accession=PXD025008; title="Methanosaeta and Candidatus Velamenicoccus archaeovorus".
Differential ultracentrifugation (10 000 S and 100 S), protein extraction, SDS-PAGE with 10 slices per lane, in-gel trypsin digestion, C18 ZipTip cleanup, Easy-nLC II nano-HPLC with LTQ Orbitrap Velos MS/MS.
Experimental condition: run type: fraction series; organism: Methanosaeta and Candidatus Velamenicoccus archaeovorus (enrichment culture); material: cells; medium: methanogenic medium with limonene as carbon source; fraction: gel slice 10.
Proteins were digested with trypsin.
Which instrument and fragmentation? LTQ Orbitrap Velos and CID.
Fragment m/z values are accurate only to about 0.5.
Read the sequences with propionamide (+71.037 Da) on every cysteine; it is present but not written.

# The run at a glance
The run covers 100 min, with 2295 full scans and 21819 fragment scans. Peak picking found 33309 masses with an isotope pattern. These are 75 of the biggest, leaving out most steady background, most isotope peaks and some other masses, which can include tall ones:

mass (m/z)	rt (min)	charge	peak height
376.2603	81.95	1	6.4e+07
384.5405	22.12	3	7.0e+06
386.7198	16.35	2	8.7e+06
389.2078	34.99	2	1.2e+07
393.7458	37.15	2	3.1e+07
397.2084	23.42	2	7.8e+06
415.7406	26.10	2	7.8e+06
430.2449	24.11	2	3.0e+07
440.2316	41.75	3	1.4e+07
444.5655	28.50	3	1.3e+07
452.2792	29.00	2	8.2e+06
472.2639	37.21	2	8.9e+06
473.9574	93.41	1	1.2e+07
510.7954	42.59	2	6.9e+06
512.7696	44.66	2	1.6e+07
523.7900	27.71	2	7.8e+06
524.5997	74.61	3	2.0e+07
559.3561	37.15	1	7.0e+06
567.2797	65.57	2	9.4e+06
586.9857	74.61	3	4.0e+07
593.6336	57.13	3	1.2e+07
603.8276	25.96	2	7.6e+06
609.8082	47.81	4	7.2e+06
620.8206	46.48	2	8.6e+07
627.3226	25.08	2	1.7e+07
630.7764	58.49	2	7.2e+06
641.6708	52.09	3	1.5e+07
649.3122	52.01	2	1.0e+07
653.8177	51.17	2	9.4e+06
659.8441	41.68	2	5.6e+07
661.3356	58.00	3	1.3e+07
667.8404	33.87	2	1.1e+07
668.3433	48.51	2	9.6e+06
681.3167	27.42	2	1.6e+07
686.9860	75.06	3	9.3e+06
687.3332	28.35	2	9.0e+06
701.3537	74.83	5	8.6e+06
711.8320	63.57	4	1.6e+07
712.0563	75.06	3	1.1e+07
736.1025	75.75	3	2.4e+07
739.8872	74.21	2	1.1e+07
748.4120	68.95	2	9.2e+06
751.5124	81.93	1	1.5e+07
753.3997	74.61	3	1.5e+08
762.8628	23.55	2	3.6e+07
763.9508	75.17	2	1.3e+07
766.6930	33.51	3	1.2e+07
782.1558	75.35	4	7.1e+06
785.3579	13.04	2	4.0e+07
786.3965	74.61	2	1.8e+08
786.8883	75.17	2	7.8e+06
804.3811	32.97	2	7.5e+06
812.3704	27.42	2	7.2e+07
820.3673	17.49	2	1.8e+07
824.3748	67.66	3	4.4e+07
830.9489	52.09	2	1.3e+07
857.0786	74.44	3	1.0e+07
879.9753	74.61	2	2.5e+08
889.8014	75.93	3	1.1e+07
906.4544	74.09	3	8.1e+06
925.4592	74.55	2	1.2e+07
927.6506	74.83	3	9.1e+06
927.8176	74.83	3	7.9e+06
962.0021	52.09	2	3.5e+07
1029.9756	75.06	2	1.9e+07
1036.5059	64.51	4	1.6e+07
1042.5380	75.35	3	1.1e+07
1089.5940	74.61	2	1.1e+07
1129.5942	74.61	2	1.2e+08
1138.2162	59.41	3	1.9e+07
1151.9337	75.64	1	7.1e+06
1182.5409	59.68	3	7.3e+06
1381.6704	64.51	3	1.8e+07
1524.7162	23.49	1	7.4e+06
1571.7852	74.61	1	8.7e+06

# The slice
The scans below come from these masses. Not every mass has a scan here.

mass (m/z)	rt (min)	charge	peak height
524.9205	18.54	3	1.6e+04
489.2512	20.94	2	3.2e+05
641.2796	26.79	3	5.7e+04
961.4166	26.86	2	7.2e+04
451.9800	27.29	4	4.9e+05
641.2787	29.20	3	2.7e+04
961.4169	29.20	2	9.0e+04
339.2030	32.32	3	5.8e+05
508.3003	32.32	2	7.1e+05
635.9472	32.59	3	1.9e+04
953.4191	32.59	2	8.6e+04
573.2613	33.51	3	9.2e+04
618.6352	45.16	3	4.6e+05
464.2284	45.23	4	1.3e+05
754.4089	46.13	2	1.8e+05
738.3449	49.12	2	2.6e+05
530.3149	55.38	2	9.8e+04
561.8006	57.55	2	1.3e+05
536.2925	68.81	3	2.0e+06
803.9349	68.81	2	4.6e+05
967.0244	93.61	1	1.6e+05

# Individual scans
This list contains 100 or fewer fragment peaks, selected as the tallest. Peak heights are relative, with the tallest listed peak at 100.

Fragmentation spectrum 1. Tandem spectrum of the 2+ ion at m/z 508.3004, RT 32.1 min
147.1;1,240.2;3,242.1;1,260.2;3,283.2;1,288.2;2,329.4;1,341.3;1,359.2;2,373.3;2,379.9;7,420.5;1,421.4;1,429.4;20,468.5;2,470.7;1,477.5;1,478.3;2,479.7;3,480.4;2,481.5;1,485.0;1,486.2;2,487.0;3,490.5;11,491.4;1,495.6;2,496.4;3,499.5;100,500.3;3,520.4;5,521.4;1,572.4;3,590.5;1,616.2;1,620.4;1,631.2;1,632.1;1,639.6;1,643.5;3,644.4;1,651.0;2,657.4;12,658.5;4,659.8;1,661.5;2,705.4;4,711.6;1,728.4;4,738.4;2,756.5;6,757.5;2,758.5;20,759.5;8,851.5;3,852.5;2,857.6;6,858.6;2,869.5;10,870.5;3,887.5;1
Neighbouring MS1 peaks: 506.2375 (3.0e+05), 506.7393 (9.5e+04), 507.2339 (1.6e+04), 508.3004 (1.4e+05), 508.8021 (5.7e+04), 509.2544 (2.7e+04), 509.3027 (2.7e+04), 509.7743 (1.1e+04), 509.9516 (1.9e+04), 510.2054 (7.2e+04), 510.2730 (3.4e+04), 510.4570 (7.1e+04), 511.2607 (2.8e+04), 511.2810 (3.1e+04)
Best candidate: GTVTHFLLK
How sure: almost certain, 99%
Fragment annotation: 499.5 (parent-H2O^2), 758.5 (y6), 429.4 (y7^2), 657.4 (y5), 869.5 (b8), 759.5 (y6 isotope), 379.9 (y6^2), 756.5 (b7), 857.6 (y7), 520.4 (y4), 728.4 (a7), 658.5 (y5 isotope), 496.4 (b5), 240.2 (b3-H2O), 851.5 (b8-H2O), 870.5 (b8 isotope), 260.2 (y2), 643.5 (b6), 858.6 (y7 isotope), 757.5 (b7 isotope), 852.5 (b8-H2O isotope), 521.4 (y4 isotope), 644.4 (b6 isotope)

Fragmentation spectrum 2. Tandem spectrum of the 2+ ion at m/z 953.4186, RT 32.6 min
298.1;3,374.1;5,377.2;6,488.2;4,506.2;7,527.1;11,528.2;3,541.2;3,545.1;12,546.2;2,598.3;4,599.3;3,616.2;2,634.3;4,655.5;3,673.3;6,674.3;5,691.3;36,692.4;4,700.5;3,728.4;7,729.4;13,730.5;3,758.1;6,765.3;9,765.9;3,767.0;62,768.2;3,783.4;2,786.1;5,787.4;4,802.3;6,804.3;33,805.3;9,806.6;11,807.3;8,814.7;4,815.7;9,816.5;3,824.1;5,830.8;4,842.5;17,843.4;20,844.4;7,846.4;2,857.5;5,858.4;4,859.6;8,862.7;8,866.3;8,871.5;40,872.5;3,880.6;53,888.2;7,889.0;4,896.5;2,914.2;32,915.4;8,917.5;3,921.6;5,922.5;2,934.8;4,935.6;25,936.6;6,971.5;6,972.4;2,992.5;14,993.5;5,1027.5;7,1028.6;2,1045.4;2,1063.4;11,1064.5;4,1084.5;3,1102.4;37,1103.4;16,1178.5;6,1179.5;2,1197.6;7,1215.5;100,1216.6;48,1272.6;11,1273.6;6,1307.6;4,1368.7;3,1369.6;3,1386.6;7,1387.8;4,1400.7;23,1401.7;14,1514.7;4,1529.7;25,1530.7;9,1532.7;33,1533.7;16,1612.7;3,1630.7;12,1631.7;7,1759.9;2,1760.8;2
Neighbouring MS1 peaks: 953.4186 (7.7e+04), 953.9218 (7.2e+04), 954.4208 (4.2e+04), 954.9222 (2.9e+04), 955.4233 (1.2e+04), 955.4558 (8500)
Best candidate: MGGGAPKEDAGMIGQETEQ
How sure: almost certain, 99%
Fragment annotation: 1215.5 (b13), 767.0 (y14^2), 880.6 (b18^2), 1216.6 (b13 isotope), 871.5 (b18-H2O^2), 1102.4 (b12), 691.3 (y6), 1532.7 (y14), 804.3 (y7), 914.2 (b10), 1529.7 (b16), 1400.7 (b15), 843.4 (b9), 1533.7 (y14 isotope), 1103.4 (b12 isotope), 992.5 (y9), 1401.7 (b15 isotope), 1630.7 (b17), 1063.4 (y10), 1272.6 (b14), 1530.7 (b16 isotope), 805.3 (y7 isotope), 765.3 (b16^2), 859.6 (y17^2), 915.4 (b10 isotope), 1631.7 (b17 isotope), 728.4 (b8), 1197.6 (b13-H2O), 844.4 (b9 isotope), 506.2 (y4), 1178.5 (y11), 673.3 (y6-H2O), 377.2 (y3), 971.5 (b11), 1273.6 (b14 isotope), 993.5 (y9 isotope), 374.1 (b5), 692.4 (y6 isotope), 1307.6 (y12), 1514.7 (y14-H2O), 1064.5 (y10 isotope), 488.2 (y4-H2O), 634.3 (y5), 1084.5 (b12-H2O), 1612.7 (b17-H2O), 616.2 (y5-H2O), 1179.5 (y11 isotope), 972.4 (b11 isotope), 1045.4 (y10-H2O), 896.5 (b10-H2O)

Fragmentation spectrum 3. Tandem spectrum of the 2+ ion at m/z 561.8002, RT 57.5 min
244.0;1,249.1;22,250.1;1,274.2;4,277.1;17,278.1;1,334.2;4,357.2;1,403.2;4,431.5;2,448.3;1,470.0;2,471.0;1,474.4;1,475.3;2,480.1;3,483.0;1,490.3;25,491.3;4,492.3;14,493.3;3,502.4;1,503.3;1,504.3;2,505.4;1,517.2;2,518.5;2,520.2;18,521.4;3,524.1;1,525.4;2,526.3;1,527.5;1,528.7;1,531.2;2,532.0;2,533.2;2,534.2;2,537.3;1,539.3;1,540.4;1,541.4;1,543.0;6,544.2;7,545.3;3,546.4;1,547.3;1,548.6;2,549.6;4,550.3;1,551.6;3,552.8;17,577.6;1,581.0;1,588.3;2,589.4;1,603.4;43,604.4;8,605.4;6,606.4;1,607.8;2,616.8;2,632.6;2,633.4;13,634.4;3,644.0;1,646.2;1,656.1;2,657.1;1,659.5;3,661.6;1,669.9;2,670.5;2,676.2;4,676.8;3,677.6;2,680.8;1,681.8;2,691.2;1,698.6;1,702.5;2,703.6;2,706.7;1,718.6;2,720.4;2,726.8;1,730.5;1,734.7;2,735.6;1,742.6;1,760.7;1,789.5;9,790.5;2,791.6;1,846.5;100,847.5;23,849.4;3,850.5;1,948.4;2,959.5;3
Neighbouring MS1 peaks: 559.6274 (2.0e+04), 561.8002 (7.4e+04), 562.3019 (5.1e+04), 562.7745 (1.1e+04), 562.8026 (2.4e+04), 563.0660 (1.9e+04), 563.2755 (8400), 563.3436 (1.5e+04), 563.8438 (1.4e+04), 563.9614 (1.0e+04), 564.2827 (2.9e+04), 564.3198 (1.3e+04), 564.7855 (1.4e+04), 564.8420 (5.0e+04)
Best candidate: YLGWLSEVR
How sure: almost certain, 99%
Fragment annotation: 846.5 (y7), 603.4 (y5), 490.3 (y4), 847.5 (y7 isotope), 249.1 (a2), 520.2 (b4), 552.8 (parent-H2O^2), 277.1 (b2), 492.3 (a4), 633.4 (b5), 789.5 (y6), 604.4 (y5 isotope), 334.2 (b3), 403.2 (y3), 274.2 (y2), 491.3 (y4 isotope), 634.4 (b5 isotope), 521.4 (b4 isotope), 959.5 (y8), 849.4 (b7), 790.5 (y6 isotope), 850.5 (b7 isotope)

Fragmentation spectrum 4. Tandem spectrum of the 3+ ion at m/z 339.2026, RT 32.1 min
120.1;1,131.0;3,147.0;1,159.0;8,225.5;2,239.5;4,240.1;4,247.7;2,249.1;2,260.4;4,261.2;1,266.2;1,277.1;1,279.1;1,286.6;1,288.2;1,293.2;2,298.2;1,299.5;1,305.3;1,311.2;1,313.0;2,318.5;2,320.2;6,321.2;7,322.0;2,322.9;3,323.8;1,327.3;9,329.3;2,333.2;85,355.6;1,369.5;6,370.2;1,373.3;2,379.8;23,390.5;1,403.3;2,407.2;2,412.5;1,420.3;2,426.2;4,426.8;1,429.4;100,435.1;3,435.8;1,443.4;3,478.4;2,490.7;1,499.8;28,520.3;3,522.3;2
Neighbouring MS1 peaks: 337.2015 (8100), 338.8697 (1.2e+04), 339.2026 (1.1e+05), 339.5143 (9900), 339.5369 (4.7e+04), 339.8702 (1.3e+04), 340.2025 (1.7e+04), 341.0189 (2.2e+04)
Same neutral mass as scan 1, in a different charge state and at about the same time. The peaks in common include scan 1's y4, y6^2 and y7^2.
Best candidate: GTVTHFLLK
How sure: almost certain, 99%
Fragment annotation: 429.4 (y7^2), 333.2 (parent-H2O^3), 379.8 (y6^2), 159.0 (b2), 520.3 (y4), 329.3 (y5^2)

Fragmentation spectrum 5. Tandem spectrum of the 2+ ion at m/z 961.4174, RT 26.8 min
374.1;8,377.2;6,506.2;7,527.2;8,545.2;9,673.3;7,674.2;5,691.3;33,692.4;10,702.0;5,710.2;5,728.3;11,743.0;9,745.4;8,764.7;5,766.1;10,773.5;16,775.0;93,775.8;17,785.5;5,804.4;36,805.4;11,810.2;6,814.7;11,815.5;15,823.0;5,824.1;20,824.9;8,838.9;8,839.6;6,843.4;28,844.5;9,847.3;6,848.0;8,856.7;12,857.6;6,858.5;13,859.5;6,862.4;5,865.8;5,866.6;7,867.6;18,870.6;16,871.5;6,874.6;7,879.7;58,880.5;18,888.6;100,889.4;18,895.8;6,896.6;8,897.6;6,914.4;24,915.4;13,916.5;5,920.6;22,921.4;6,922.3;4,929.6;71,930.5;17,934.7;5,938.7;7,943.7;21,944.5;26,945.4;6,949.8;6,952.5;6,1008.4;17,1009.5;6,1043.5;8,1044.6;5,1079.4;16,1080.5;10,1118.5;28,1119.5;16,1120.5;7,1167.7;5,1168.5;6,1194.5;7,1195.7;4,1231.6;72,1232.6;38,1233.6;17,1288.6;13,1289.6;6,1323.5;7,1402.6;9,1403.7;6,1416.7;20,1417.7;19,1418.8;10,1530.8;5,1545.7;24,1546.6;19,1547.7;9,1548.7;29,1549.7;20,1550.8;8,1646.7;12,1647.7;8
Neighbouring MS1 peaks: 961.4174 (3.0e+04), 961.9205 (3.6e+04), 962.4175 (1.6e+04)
Relative to scan 2, this peptide measures about 16.00 Da heavier. Recurring here: that scan's b5, b8, b9, b10, y3, y4, y6 and y7. Moved by the same mass: scan 2's b12 to 1118.5, b13 to 1231.6, b14 to 1288.6, b15 to 1416.7, b16 to 1545.7.
Best candidate: MGGGAPKEDAGM[+15.9949]IGQETEQ
How sure: almost certain, 99%
Fragment annotation: 888.6 (b18^2), 775.0 (y14^2), 1231.6 (b13), 1232.6 (b13 isotope), 804.4 (y7), 691.3 (y6), 1548.7 (y14), 1118.5 (b12), 843.4 (b9), 914.4 (b10), 1545.7 (b16), 1416.7 (b15), 1549.7 (y14 isotope), 1546.6 (b16 isotope), 1417.7 (b15 isotope), 867.6 (y17^2), 1008.4 (y9), 773.5 (b16^2), 1119.5 (b12 isotope), 1079.4 (y10), 1288.6 (b14), 915.4 (b10 isotope), 1646.7 (b17), 805.4 (y7 isotope), 728.3 (b8), 692.4 (y6 isotope), 1080.5 (y10 isotope), 844.5 (b9 isotope), 838.9 (y16^2), 374.1 (b5), 1647.7 (b17 isotope), 1194.5 (y11), 506.2 (y4), 673.3 (y6-H2O), 1323.5 (y12), 377.2 (y3), 1009.5 (y9 isotope), 952.5 (parent-H2O^2), 1289.6 (b14 isotope), 1530.8 (y14-H2O), 1195.7 (y11 isotope)

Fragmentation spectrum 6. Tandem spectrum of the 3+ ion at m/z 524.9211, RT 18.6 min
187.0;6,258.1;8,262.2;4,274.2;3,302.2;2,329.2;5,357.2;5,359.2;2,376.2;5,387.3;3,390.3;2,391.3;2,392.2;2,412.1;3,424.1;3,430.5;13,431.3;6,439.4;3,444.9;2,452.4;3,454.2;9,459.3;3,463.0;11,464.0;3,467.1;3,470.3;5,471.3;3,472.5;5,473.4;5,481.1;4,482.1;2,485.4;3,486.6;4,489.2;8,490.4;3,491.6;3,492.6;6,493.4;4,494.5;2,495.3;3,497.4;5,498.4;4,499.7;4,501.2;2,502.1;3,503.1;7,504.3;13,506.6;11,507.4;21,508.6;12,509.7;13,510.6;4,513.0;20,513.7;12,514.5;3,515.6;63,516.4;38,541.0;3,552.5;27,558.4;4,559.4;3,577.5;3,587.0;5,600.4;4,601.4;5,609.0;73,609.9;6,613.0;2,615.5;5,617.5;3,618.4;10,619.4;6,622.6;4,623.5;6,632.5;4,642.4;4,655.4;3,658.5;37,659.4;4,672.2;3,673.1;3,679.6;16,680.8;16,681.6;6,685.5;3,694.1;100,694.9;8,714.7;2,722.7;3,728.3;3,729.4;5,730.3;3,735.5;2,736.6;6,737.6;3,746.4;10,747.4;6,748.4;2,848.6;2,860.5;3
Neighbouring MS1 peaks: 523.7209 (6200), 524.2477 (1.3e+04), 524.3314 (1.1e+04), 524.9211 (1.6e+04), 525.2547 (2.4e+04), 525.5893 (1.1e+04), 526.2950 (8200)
Best candidate: GEAVLSAGDDRHSMK
How sure: almost certain, 98%
Fragment annotation: 694.1 (y13^2), 609.0 (y11^2), 658.5 (y12^2 or y5), 552.5 (y10^2), 463.0 (y13^3), 258.1 (b3), 187.0 (b2), 357.2 (b4), 470.3 (b5)

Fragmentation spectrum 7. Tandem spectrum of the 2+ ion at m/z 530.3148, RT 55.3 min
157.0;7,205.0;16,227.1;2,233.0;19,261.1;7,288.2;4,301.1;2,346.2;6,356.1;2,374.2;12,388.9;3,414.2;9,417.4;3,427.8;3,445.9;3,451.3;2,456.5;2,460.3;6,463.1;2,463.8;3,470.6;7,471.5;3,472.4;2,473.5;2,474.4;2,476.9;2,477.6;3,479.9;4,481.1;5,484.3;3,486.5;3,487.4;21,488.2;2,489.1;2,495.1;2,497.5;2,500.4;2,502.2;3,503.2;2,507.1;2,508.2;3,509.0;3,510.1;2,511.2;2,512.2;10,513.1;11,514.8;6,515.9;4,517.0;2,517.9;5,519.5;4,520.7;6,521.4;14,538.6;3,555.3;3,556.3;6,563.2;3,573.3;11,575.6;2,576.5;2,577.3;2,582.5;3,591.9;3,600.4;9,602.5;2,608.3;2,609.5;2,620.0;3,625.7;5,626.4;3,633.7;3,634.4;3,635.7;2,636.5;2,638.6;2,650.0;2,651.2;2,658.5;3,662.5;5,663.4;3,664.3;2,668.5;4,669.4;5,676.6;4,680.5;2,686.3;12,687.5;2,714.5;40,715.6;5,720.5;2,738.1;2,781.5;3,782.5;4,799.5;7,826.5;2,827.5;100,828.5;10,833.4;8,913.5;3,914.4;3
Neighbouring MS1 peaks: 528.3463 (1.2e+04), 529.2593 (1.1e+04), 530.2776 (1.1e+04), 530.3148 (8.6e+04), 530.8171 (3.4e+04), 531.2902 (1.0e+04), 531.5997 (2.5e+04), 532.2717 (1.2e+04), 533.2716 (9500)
Best candidate: TMINILLNK
How sure: almost certain, 99%
Fragment annotation: 827.5 (y7), 714.5 (y6), 487.4 (y4), 233.0 (b2), 205.0 (a2), 521.4 (parent-H2O^2), 686.3 (b6), 374.2 (y3), 573.3 (b5), 828.5 (y7 isotope), 414.2 (y7^2), 600.4 (y5), 799.5 (b7), 261.1 (y2), 346.2 (b3), 460.3 (b4), 556.3 (b5-NH3), 715.6 (y6 isotope), 669.4 (b6-NH3), 668.5 (b6-H2O), 782.5 (b7-NH3), 913.5 (b8), 555.3 (b5-H2O), 781.5 (b7-H2O)

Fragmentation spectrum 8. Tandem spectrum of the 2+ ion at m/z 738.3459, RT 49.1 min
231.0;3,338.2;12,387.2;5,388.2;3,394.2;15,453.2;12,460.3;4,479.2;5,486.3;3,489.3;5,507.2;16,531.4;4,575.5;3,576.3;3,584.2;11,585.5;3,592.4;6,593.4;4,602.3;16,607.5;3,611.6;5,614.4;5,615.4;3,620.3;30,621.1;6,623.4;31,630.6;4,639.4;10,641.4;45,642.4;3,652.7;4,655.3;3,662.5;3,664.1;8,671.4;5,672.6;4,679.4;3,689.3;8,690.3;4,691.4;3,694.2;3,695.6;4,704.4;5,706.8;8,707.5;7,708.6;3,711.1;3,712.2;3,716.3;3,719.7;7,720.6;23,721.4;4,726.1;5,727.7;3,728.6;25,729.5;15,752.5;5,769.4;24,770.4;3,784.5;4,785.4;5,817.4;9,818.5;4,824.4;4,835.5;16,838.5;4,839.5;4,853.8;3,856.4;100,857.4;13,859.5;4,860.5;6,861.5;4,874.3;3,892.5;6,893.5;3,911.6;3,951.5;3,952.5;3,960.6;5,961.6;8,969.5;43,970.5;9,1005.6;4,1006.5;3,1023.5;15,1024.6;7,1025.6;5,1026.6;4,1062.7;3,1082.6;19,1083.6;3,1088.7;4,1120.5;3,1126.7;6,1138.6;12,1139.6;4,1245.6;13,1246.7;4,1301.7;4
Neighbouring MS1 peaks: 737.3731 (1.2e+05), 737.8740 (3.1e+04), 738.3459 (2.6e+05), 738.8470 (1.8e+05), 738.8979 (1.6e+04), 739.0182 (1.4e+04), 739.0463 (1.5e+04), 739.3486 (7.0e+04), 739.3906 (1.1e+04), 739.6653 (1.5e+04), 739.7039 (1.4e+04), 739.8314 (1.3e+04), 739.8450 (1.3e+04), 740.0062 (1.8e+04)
Best candidate: TEYLLSQGMDYR
How sure: almost certain, 99%
Fragment annotation: 856.4 (y7), 641.4 (y5), 969.5 (y8), 623.4 (y10^2), 620.3 (b5), 769.4 (y6), 1082.6 (y9), 507.2 (b4), 835.5 (b7), 602.3 (b5-H2O), 394.2 (b3), 1023.5 (b9), 857.4 (y7 isotope), 1245.6 (y10), 338.2 (y2), 453.2 (y3), 1138.6 (b10), 584.2 (y4), 817.4 (b7-H2O), 970.5 (y8 isotope), 1024.6 (b9 isotope), 707.5 (b6), 892.5 (b8), 592.4 (a5), 489.3 (b4-H2O), 479.2 (a4), 838.5 (y7-H2O), 1246.7 (y10 isotope), 818.5 (b7-H2O isotope), 1139.6 (b10 isotope), 1301.7 (b11), 708.6 (b6 isotope), 770.4 (y6 isotope), 952.5 (y8-NH3), 642.4 (y5 isotope), 951.5 (y8-H2O), 1083.6 (y9 isotope), 1120.5 (b10-H2O), 893.5 (b8 isotope)

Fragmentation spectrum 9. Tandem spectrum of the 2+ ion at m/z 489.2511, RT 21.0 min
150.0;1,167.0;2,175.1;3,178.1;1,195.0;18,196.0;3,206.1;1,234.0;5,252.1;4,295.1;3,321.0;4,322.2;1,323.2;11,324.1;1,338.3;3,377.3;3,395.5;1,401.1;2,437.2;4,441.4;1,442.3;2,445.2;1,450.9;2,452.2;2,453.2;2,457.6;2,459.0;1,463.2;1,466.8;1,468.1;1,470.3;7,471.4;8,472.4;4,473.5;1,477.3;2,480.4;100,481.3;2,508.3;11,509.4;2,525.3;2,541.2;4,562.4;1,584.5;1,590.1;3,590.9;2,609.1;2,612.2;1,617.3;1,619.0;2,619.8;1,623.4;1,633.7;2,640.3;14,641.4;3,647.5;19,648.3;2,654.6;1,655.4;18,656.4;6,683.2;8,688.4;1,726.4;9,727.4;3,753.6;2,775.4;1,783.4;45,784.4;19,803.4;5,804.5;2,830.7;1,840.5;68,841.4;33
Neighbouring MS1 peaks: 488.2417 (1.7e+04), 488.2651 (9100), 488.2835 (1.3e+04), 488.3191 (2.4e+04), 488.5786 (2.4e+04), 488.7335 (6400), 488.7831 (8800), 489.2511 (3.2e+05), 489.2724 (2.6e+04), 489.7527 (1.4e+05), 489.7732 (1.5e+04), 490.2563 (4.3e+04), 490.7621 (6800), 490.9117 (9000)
Best candidate: HGGAFAVYR
How sure: almost certain, 99%
Fragment annotation: 480.4 (parent-H2O^2), 840.5 (y8), 783.4 (y7), 841.4 (y8 isotope), 784.4 (y7 isotope), 195.0 (b2), 655.4 (y5), 640.3 (b7), 323.2 (b4), 508.3 (y4), 726.4 (y6), 470.3 (b5), 656.4 (y5 isotope), 234.0 (b3-H2O), 803.4 (b8), 437.2 (y3), 541.2 (b6), 252.1 (b3), 338.3 (y2), 175.1 (y1), 727.4 (y6 isotope), 641.4 (b7 isotope), 509.4 (y4 isotope), 804.5 (b8 isotope)

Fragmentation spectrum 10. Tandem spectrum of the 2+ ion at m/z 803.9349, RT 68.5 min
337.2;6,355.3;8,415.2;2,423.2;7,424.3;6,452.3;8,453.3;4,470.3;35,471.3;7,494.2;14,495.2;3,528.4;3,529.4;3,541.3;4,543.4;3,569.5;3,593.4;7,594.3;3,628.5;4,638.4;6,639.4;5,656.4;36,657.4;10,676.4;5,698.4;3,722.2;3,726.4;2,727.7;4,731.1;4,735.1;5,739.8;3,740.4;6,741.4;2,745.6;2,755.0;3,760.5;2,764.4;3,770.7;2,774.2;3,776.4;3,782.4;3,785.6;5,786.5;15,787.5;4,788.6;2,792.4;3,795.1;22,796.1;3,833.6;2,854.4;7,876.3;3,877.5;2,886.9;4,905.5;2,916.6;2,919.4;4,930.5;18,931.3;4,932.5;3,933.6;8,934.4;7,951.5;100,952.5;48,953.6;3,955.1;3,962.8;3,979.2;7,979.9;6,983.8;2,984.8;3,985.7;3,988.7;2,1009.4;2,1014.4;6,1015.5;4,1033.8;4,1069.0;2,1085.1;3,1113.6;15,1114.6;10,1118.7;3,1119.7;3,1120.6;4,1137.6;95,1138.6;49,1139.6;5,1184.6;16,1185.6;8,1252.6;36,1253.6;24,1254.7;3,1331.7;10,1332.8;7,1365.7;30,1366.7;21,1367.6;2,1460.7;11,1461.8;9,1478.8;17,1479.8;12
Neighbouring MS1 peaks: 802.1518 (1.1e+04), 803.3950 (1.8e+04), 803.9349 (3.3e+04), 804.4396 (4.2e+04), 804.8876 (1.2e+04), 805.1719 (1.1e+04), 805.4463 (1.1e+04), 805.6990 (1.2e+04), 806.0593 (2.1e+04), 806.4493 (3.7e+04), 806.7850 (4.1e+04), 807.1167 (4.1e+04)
Best candidate: KLIDWPNFVAFEK
How sure: almost certain, 99%
Fragment annotation: 951.5 (y8), 1137.6 (y9), 1138.6 (y9 isotope), 952.5 (y8 isotope), 1252.6 (y10), 656.4 (b5), 470.3 (b4), 1365.7 (y11), 1253.6 (y10 isotope), 795.1 (parent-H2O^2), 1366.7 (y11 isotope), 1478.8 (y12), 1184.6 (b10), 1113.6 (b9), 494.2 (y4), 1479.8 (y12 isotope), 1460.7 (b12), 657.4 (b5 isotope), 1331.7 (b11), 1114.6 (b9 isotope), 1461.8 (b12 isotope), 355.3 (b3), 933.6 (y8-H2O), 1185.6 (b10 isotope), 452.3 (b4-H2O), 423.2 (y3), 471.3 (b4 isotope), 1332.8 (b11 isotope), 854.4 (y7), 593.4 (y5), 638.4 (b5-H2O), 740.4 (y6), 337.2 (b3-H2O), 1120.6 (y9-NH3), 495.2 (y4 isotope), 594.3 (y5 isotope), 741.4 (y6 isotope)

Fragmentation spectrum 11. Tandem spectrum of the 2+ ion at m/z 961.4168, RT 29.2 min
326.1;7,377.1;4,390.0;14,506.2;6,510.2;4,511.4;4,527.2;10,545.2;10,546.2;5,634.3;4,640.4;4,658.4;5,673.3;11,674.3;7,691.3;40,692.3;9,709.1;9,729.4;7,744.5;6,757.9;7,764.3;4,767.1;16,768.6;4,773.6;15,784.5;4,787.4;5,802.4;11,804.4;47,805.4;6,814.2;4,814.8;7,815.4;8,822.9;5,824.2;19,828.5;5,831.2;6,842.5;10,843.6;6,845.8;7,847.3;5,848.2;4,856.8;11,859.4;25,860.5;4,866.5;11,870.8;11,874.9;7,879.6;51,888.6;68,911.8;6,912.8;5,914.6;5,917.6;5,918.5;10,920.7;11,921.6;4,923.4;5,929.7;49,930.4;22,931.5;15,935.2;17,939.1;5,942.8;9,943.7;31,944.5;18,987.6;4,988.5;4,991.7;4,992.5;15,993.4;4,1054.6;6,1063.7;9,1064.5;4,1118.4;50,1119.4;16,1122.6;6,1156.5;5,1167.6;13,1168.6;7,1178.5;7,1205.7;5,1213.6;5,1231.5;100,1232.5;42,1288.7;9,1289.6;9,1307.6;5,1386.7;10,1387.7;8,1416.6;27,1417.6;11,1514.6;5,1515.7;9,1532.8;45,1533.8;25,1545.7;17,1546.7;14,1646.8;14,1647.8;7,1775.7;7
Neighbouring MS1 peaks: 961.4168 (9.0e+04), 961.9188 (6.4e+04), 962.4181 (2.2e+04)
The same precursor as scan 5, but 2 min later. A modification may sit on another residue here, which would move the fragments between the two sites. The peaks in common include scan 5's b14, b15, b16, b17, y3, y4, y6 and y7.
Best candidate: M[+15.9949]GGGAPKEDAGMIGQETEQ
How sure: almost certain, 99%
Fragment annotation: 1231.5 (b13), 1118.4 (b12), 804.4 (y7), 1532.8 (y14), 1232.5 (b13 isotope), 691.3 (y6), 1416.6 (b15), 859.4 (b9 or y17^2), 1533.8 (y14 isotope), 930.4 (b10), 1545.7 (b16), 1119.4 (b12 isotope), 767.1 (y14^2), 931.5 (b10 isotope), 992.5 (y9), 1546.7 (b16 isotope), 1646.8 (b17), 390.0 (b5), 673.3 (y6-H2O), 802.4 (y15^2), 918.5 (y8-NH3), 1289.6 (y12-H2O), 1288.7 (b14), 1063.7 (y10), 692.3 (y6 isotope), 1515.7 (y14-NH3), 1647.8 (b17 isotope), 1775.7 (b18), 1178.5 (y11), 805.4 (y7 isotope), 506.2 (y4), 1307.6 (y12), 1213.6 (b13-H2O), 787.4 (y7-NH3), 1514.6 (y14-H2O), 634.3 (y5), 987.6 (b11), 377.1 (y3), 1064.5 (y10 isotope), 993.4 (y9 isotope)

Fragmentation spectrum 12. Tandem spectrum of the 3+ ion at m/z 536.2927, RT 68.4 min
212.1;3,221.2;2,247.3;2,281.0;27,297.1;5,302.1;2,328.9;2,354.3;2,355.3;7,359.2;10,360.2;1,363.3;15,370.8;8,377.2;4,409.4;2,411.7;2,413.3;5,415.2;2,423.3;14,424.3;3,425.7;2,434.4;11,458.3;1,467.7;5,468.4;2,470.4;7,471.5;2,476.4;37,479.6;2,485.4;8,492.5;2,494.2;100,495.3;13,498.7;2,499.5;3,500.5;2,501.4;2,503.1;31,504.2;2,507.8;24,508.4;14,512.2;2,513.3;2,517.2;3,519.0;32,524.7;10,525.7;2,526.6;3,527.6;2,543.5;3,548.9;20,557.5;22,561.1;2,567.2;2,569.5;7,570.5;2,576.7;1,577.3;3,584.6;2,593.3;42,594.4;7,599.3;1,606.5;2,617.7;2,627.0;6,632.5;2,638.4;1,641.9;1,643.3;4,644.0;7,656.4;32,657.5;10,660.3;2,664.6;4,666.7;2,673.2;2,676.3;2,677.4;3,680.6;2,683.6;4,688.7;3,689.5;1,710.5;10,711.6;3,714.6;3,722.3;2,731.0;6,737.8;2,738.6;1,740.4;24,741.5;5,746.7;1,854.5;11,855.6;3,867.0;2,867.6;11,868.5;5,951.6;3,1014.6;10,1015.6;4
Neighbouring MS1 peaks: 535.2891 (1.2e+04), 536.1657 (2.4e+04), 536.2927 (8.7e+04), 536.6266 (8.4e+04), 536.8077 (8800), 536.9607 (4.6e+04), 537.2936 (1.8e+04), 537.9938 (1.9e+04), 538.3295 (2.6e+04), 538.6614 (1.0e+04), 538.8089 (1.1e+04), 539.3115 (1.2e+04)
Same neutral mass as scan 10, in a different charge state and at about the same time. Shared peaks include that scan's b4, b5, y3, y4, y5, y6, y7 and y8.
Best candidate: KLIDWPNFVAFEK
How sure: almost certain, 99%
Fragment annotation: 494.2 (y4), 593.3 (y5), 476.4 (y8^2), 656.4 (b5), 507.8 (b8^2), 740.4 (y6), 557.5 (b9^2), 423.3 (y3), 495.3 (y4 isotope), 867.6 (b7), 434.4 (b7^2), 854.5 (y7), 1014.6 (b8), 657.5 (b5 isotope), 370.8 (y6^2), 594.4 (y5 isotope), 569.5 (y9^2), 355.3 (b3), 470.4 (b4), 627.0 (y10^2), 868.5 (b7 isotope), 741.5 (y6 isotope), 683.6 (y11^2), 377.2 (b6^2), 1015.6 (b8 isotope), 855.6 (y7 isotope), 951.6 (y8), 424.3 (y3 isotope), 471.5 (b4 isotope)

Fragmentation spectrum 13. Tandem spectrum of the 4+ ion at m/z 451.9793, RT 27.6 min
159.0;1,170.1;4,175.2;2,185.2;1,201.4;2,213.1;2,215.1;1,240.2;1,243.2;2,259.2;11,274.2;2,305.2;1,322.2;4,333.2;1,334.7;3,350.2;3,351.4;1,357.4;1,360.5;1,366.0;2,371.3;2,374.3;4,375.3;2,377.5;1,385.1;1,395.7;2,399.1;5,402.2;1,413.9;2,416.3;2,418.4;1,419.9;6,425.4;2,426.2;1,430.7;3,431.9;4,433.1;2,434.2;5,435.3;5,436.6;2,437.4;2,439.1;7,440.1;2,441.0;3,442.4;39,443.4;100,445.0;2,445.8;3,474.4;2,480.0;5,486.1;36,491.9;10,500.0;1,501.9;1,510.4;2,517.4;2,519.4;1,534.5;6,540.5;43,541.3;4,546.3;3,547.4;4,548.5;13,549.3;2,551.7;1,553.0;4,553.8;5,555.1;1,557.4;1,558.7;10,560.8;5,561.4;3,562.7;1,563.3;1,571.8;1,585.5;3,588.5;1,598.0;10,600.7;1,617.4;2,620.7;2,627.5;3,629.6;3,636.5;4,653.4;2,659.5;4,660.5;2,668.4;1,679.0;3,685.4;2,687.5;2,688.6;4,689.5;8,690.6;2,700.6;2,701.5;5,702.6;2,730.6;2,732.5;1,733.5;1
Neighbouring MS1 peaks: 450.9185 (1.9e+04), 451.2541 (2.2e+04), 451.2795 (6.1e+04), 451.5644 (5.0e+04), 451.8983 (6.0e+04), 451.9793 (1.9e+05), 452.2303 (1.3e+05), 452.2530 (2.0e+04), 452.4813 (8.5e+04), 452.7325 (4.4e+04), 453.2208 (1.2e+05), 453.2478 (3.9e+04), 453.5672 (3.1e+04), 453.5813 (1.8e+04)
Best candidate: WYVVHTQTGSEDKVR
How sure: almost certain, 99%
Fragment annotation: 540.5 (y14^3), 486.1 (y13^3), 548.5 (b4), 259.2 (y4^2), 560.8 (y10^2), 322.2 (a2), 350.2 (b2), 517.4 (y4), 175.2 (y1), 549.3 (b4 isotope)

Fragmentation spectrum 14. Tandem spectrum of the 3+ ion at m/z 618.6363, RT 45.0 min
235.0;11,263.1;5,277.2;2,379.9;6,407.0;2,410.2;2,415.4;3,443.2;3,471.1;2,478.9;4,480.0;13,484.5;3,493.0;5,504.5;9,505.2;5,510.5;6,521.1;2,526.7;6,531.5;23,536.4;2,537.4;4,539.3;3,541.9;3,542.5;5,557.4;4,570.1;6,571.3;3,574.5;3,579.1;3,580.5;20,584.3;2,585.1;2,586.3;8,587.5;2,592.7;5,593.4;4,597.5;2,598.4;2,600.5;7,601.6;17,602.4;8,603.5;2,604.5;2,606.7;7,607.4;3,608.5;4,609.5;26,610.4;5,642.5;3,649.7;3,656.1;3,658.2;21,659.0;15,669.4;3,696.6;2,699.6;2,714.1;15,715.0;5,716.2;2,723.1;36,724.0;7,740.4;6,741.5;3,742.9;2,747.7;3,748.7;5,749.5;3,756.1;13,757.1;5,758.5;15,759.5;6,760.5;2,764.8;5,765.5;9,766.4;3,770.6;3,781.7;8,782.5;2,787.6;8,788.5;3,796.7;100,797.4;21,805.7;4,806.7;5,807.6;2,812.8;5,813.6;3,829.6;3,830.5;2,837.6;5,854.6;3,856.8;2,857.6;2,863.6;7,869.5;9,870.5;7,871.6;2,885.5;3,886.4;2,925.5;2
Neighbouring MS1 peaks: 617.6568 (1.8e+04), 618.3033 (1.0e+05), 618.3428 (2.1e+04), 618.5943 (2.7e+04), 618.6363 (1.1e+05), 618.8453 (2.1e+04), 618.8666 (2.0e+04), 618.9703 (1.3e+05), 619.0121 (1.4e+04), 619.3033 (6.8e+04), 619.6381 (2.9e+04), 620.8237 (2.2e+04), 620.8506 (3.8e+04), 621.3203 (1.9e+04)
Best candidate: DFFEIEDKTEREAPK
How sure: almost certain, 99%
Fragment annotation: 796.7 (y13^2), 723.1 (y12^2), 531.5 (y13^3), 658.2 (y11^2), 580.5 (y14^3), 601.6 (y10^2), 714.1 (y12-H2O^2), 480.0 (y8^2), 235.0 (a2), 787.6 (y13-H2O^2), 263.1 (b2), 539.3 (b4), 410.2 (b3)

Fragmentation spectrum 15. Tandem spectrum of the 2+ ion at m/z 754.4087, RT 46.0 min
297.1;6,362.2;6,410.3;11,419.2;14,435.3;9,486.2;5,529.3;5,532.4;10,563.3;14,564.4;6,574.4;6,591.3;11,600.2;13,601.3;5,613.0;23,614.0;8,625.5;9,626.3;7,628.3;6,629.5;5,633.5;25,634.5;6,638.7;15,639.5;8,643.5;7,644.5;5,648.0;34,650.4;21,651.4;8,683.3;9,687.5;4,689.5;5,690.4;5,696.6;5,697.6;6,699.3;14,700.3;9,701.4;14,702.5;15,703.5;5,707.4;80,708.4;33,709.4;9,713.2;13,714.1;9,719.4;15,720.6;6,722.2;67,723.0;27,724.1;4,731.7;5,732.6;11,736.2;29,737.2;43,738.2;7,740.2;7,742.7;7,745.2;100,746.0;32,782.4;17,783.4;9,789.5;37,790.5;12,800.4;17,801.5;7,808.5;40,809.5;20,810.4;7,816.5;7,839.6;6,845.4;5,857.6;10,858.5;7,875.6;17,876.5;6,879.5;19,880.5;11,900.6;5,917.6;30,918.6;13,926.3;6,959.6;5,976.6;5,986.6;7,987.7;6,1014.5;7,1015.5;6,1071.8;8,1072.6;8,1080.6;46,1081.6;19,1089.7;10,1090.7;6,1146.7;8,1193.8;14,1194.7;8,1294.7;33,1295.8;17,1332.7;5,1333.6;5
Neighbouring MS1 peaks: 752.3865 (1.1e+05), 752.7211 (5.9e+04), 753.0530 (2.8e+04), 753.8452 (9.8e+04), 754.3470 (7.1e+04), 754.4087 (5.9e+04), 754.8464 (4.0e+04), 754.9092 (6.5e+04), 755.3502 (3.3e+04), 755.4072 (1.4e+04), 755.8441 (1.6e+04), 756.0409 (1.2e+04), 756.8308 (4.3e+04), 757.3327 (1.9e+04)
Best candidate: NVTLYQGVTLGGTGK
How sure: almost certain, 99%
Fragment annotation: 745.2 (parent-H2O^2), 1080.6 (y11), 789.5 (y9), 648.0 (y13^2), 1294.7 (y13), 917.6 (y10), 633.5 (y7), 1081.6 (y11 isotope), 1295.8 (y13 isotope), 875.6 (b8), 719.4 (b6), 702.5 (b6-NH3), 1193.8 (y12), 563.3 (a5), 701.4 (b6-H2O), 419.2 (y5), 918.6 (y10 isotope), 790.5 (y9 isotope), 410.3 (b4-H2O), 732.6 (y8), 591.3 (b5), 532.4 (y6), 857.6 (b8-H2O), 1089.7 (b10), 1146.7 (b11), 1194.7 (y12 isotope), 697.6 (y14^2), 362.2 (y4), 297.1 (b3-H2O), 876.5 (b8 isotope), 574.4 (b5-NH3), 1090.7 (b10 isotope), 634.5 (y7 isotope), 720.6 (b6 isotope), 976.6 (b9), 959.6 (b9-NH3), 703.5 (b6-NH3 isotope), 900.6 (y10-NH3)

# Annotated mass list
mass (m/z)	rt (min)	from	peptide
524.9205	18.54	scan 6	GEAVLSAGDDRHSMK
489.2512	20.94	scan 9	HGGAFAVYR
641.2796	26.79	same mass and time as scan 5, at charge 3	MGGGAPKEDAGM[+15.9949]IGQETEQ
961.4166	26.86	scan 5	MGGGAPKEDAGM[+15.9949]IGQETEQ
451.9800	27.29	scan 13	WYVVHTQTGSEDKVR
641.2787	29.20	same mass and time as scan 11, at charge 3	M[+15.9949]GGGAPKEDAGMIGQETEQ
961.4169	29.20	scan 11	M[+15.9949]GGGAPKEDAGMIGQETEQ
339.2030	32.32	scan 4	GTVTHFLLK
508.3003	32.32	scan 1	GTVTHFLLK
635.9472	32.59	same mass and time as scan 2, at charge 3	MGGGAPKEDAGMIGQETEQ
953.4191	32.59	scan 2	MGGGAPKEDAGMIGQETEQ
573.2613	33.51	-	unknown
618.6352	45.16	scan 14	DFFEIEDKTEREAPK
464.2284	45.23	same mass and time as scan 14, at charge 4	DFFEIEDKTEREAPK
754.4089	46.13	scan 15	NVTLYQGVTLGGTGK
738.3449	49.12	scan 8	TEYLLSQGMDYR
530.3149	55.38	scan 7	TMINILLNK
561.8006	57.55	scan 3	YLGWLSEVR
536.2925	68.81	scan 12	KLIDWPNFVAFEK
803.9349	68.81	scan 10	KLIDWPNFVAFEK
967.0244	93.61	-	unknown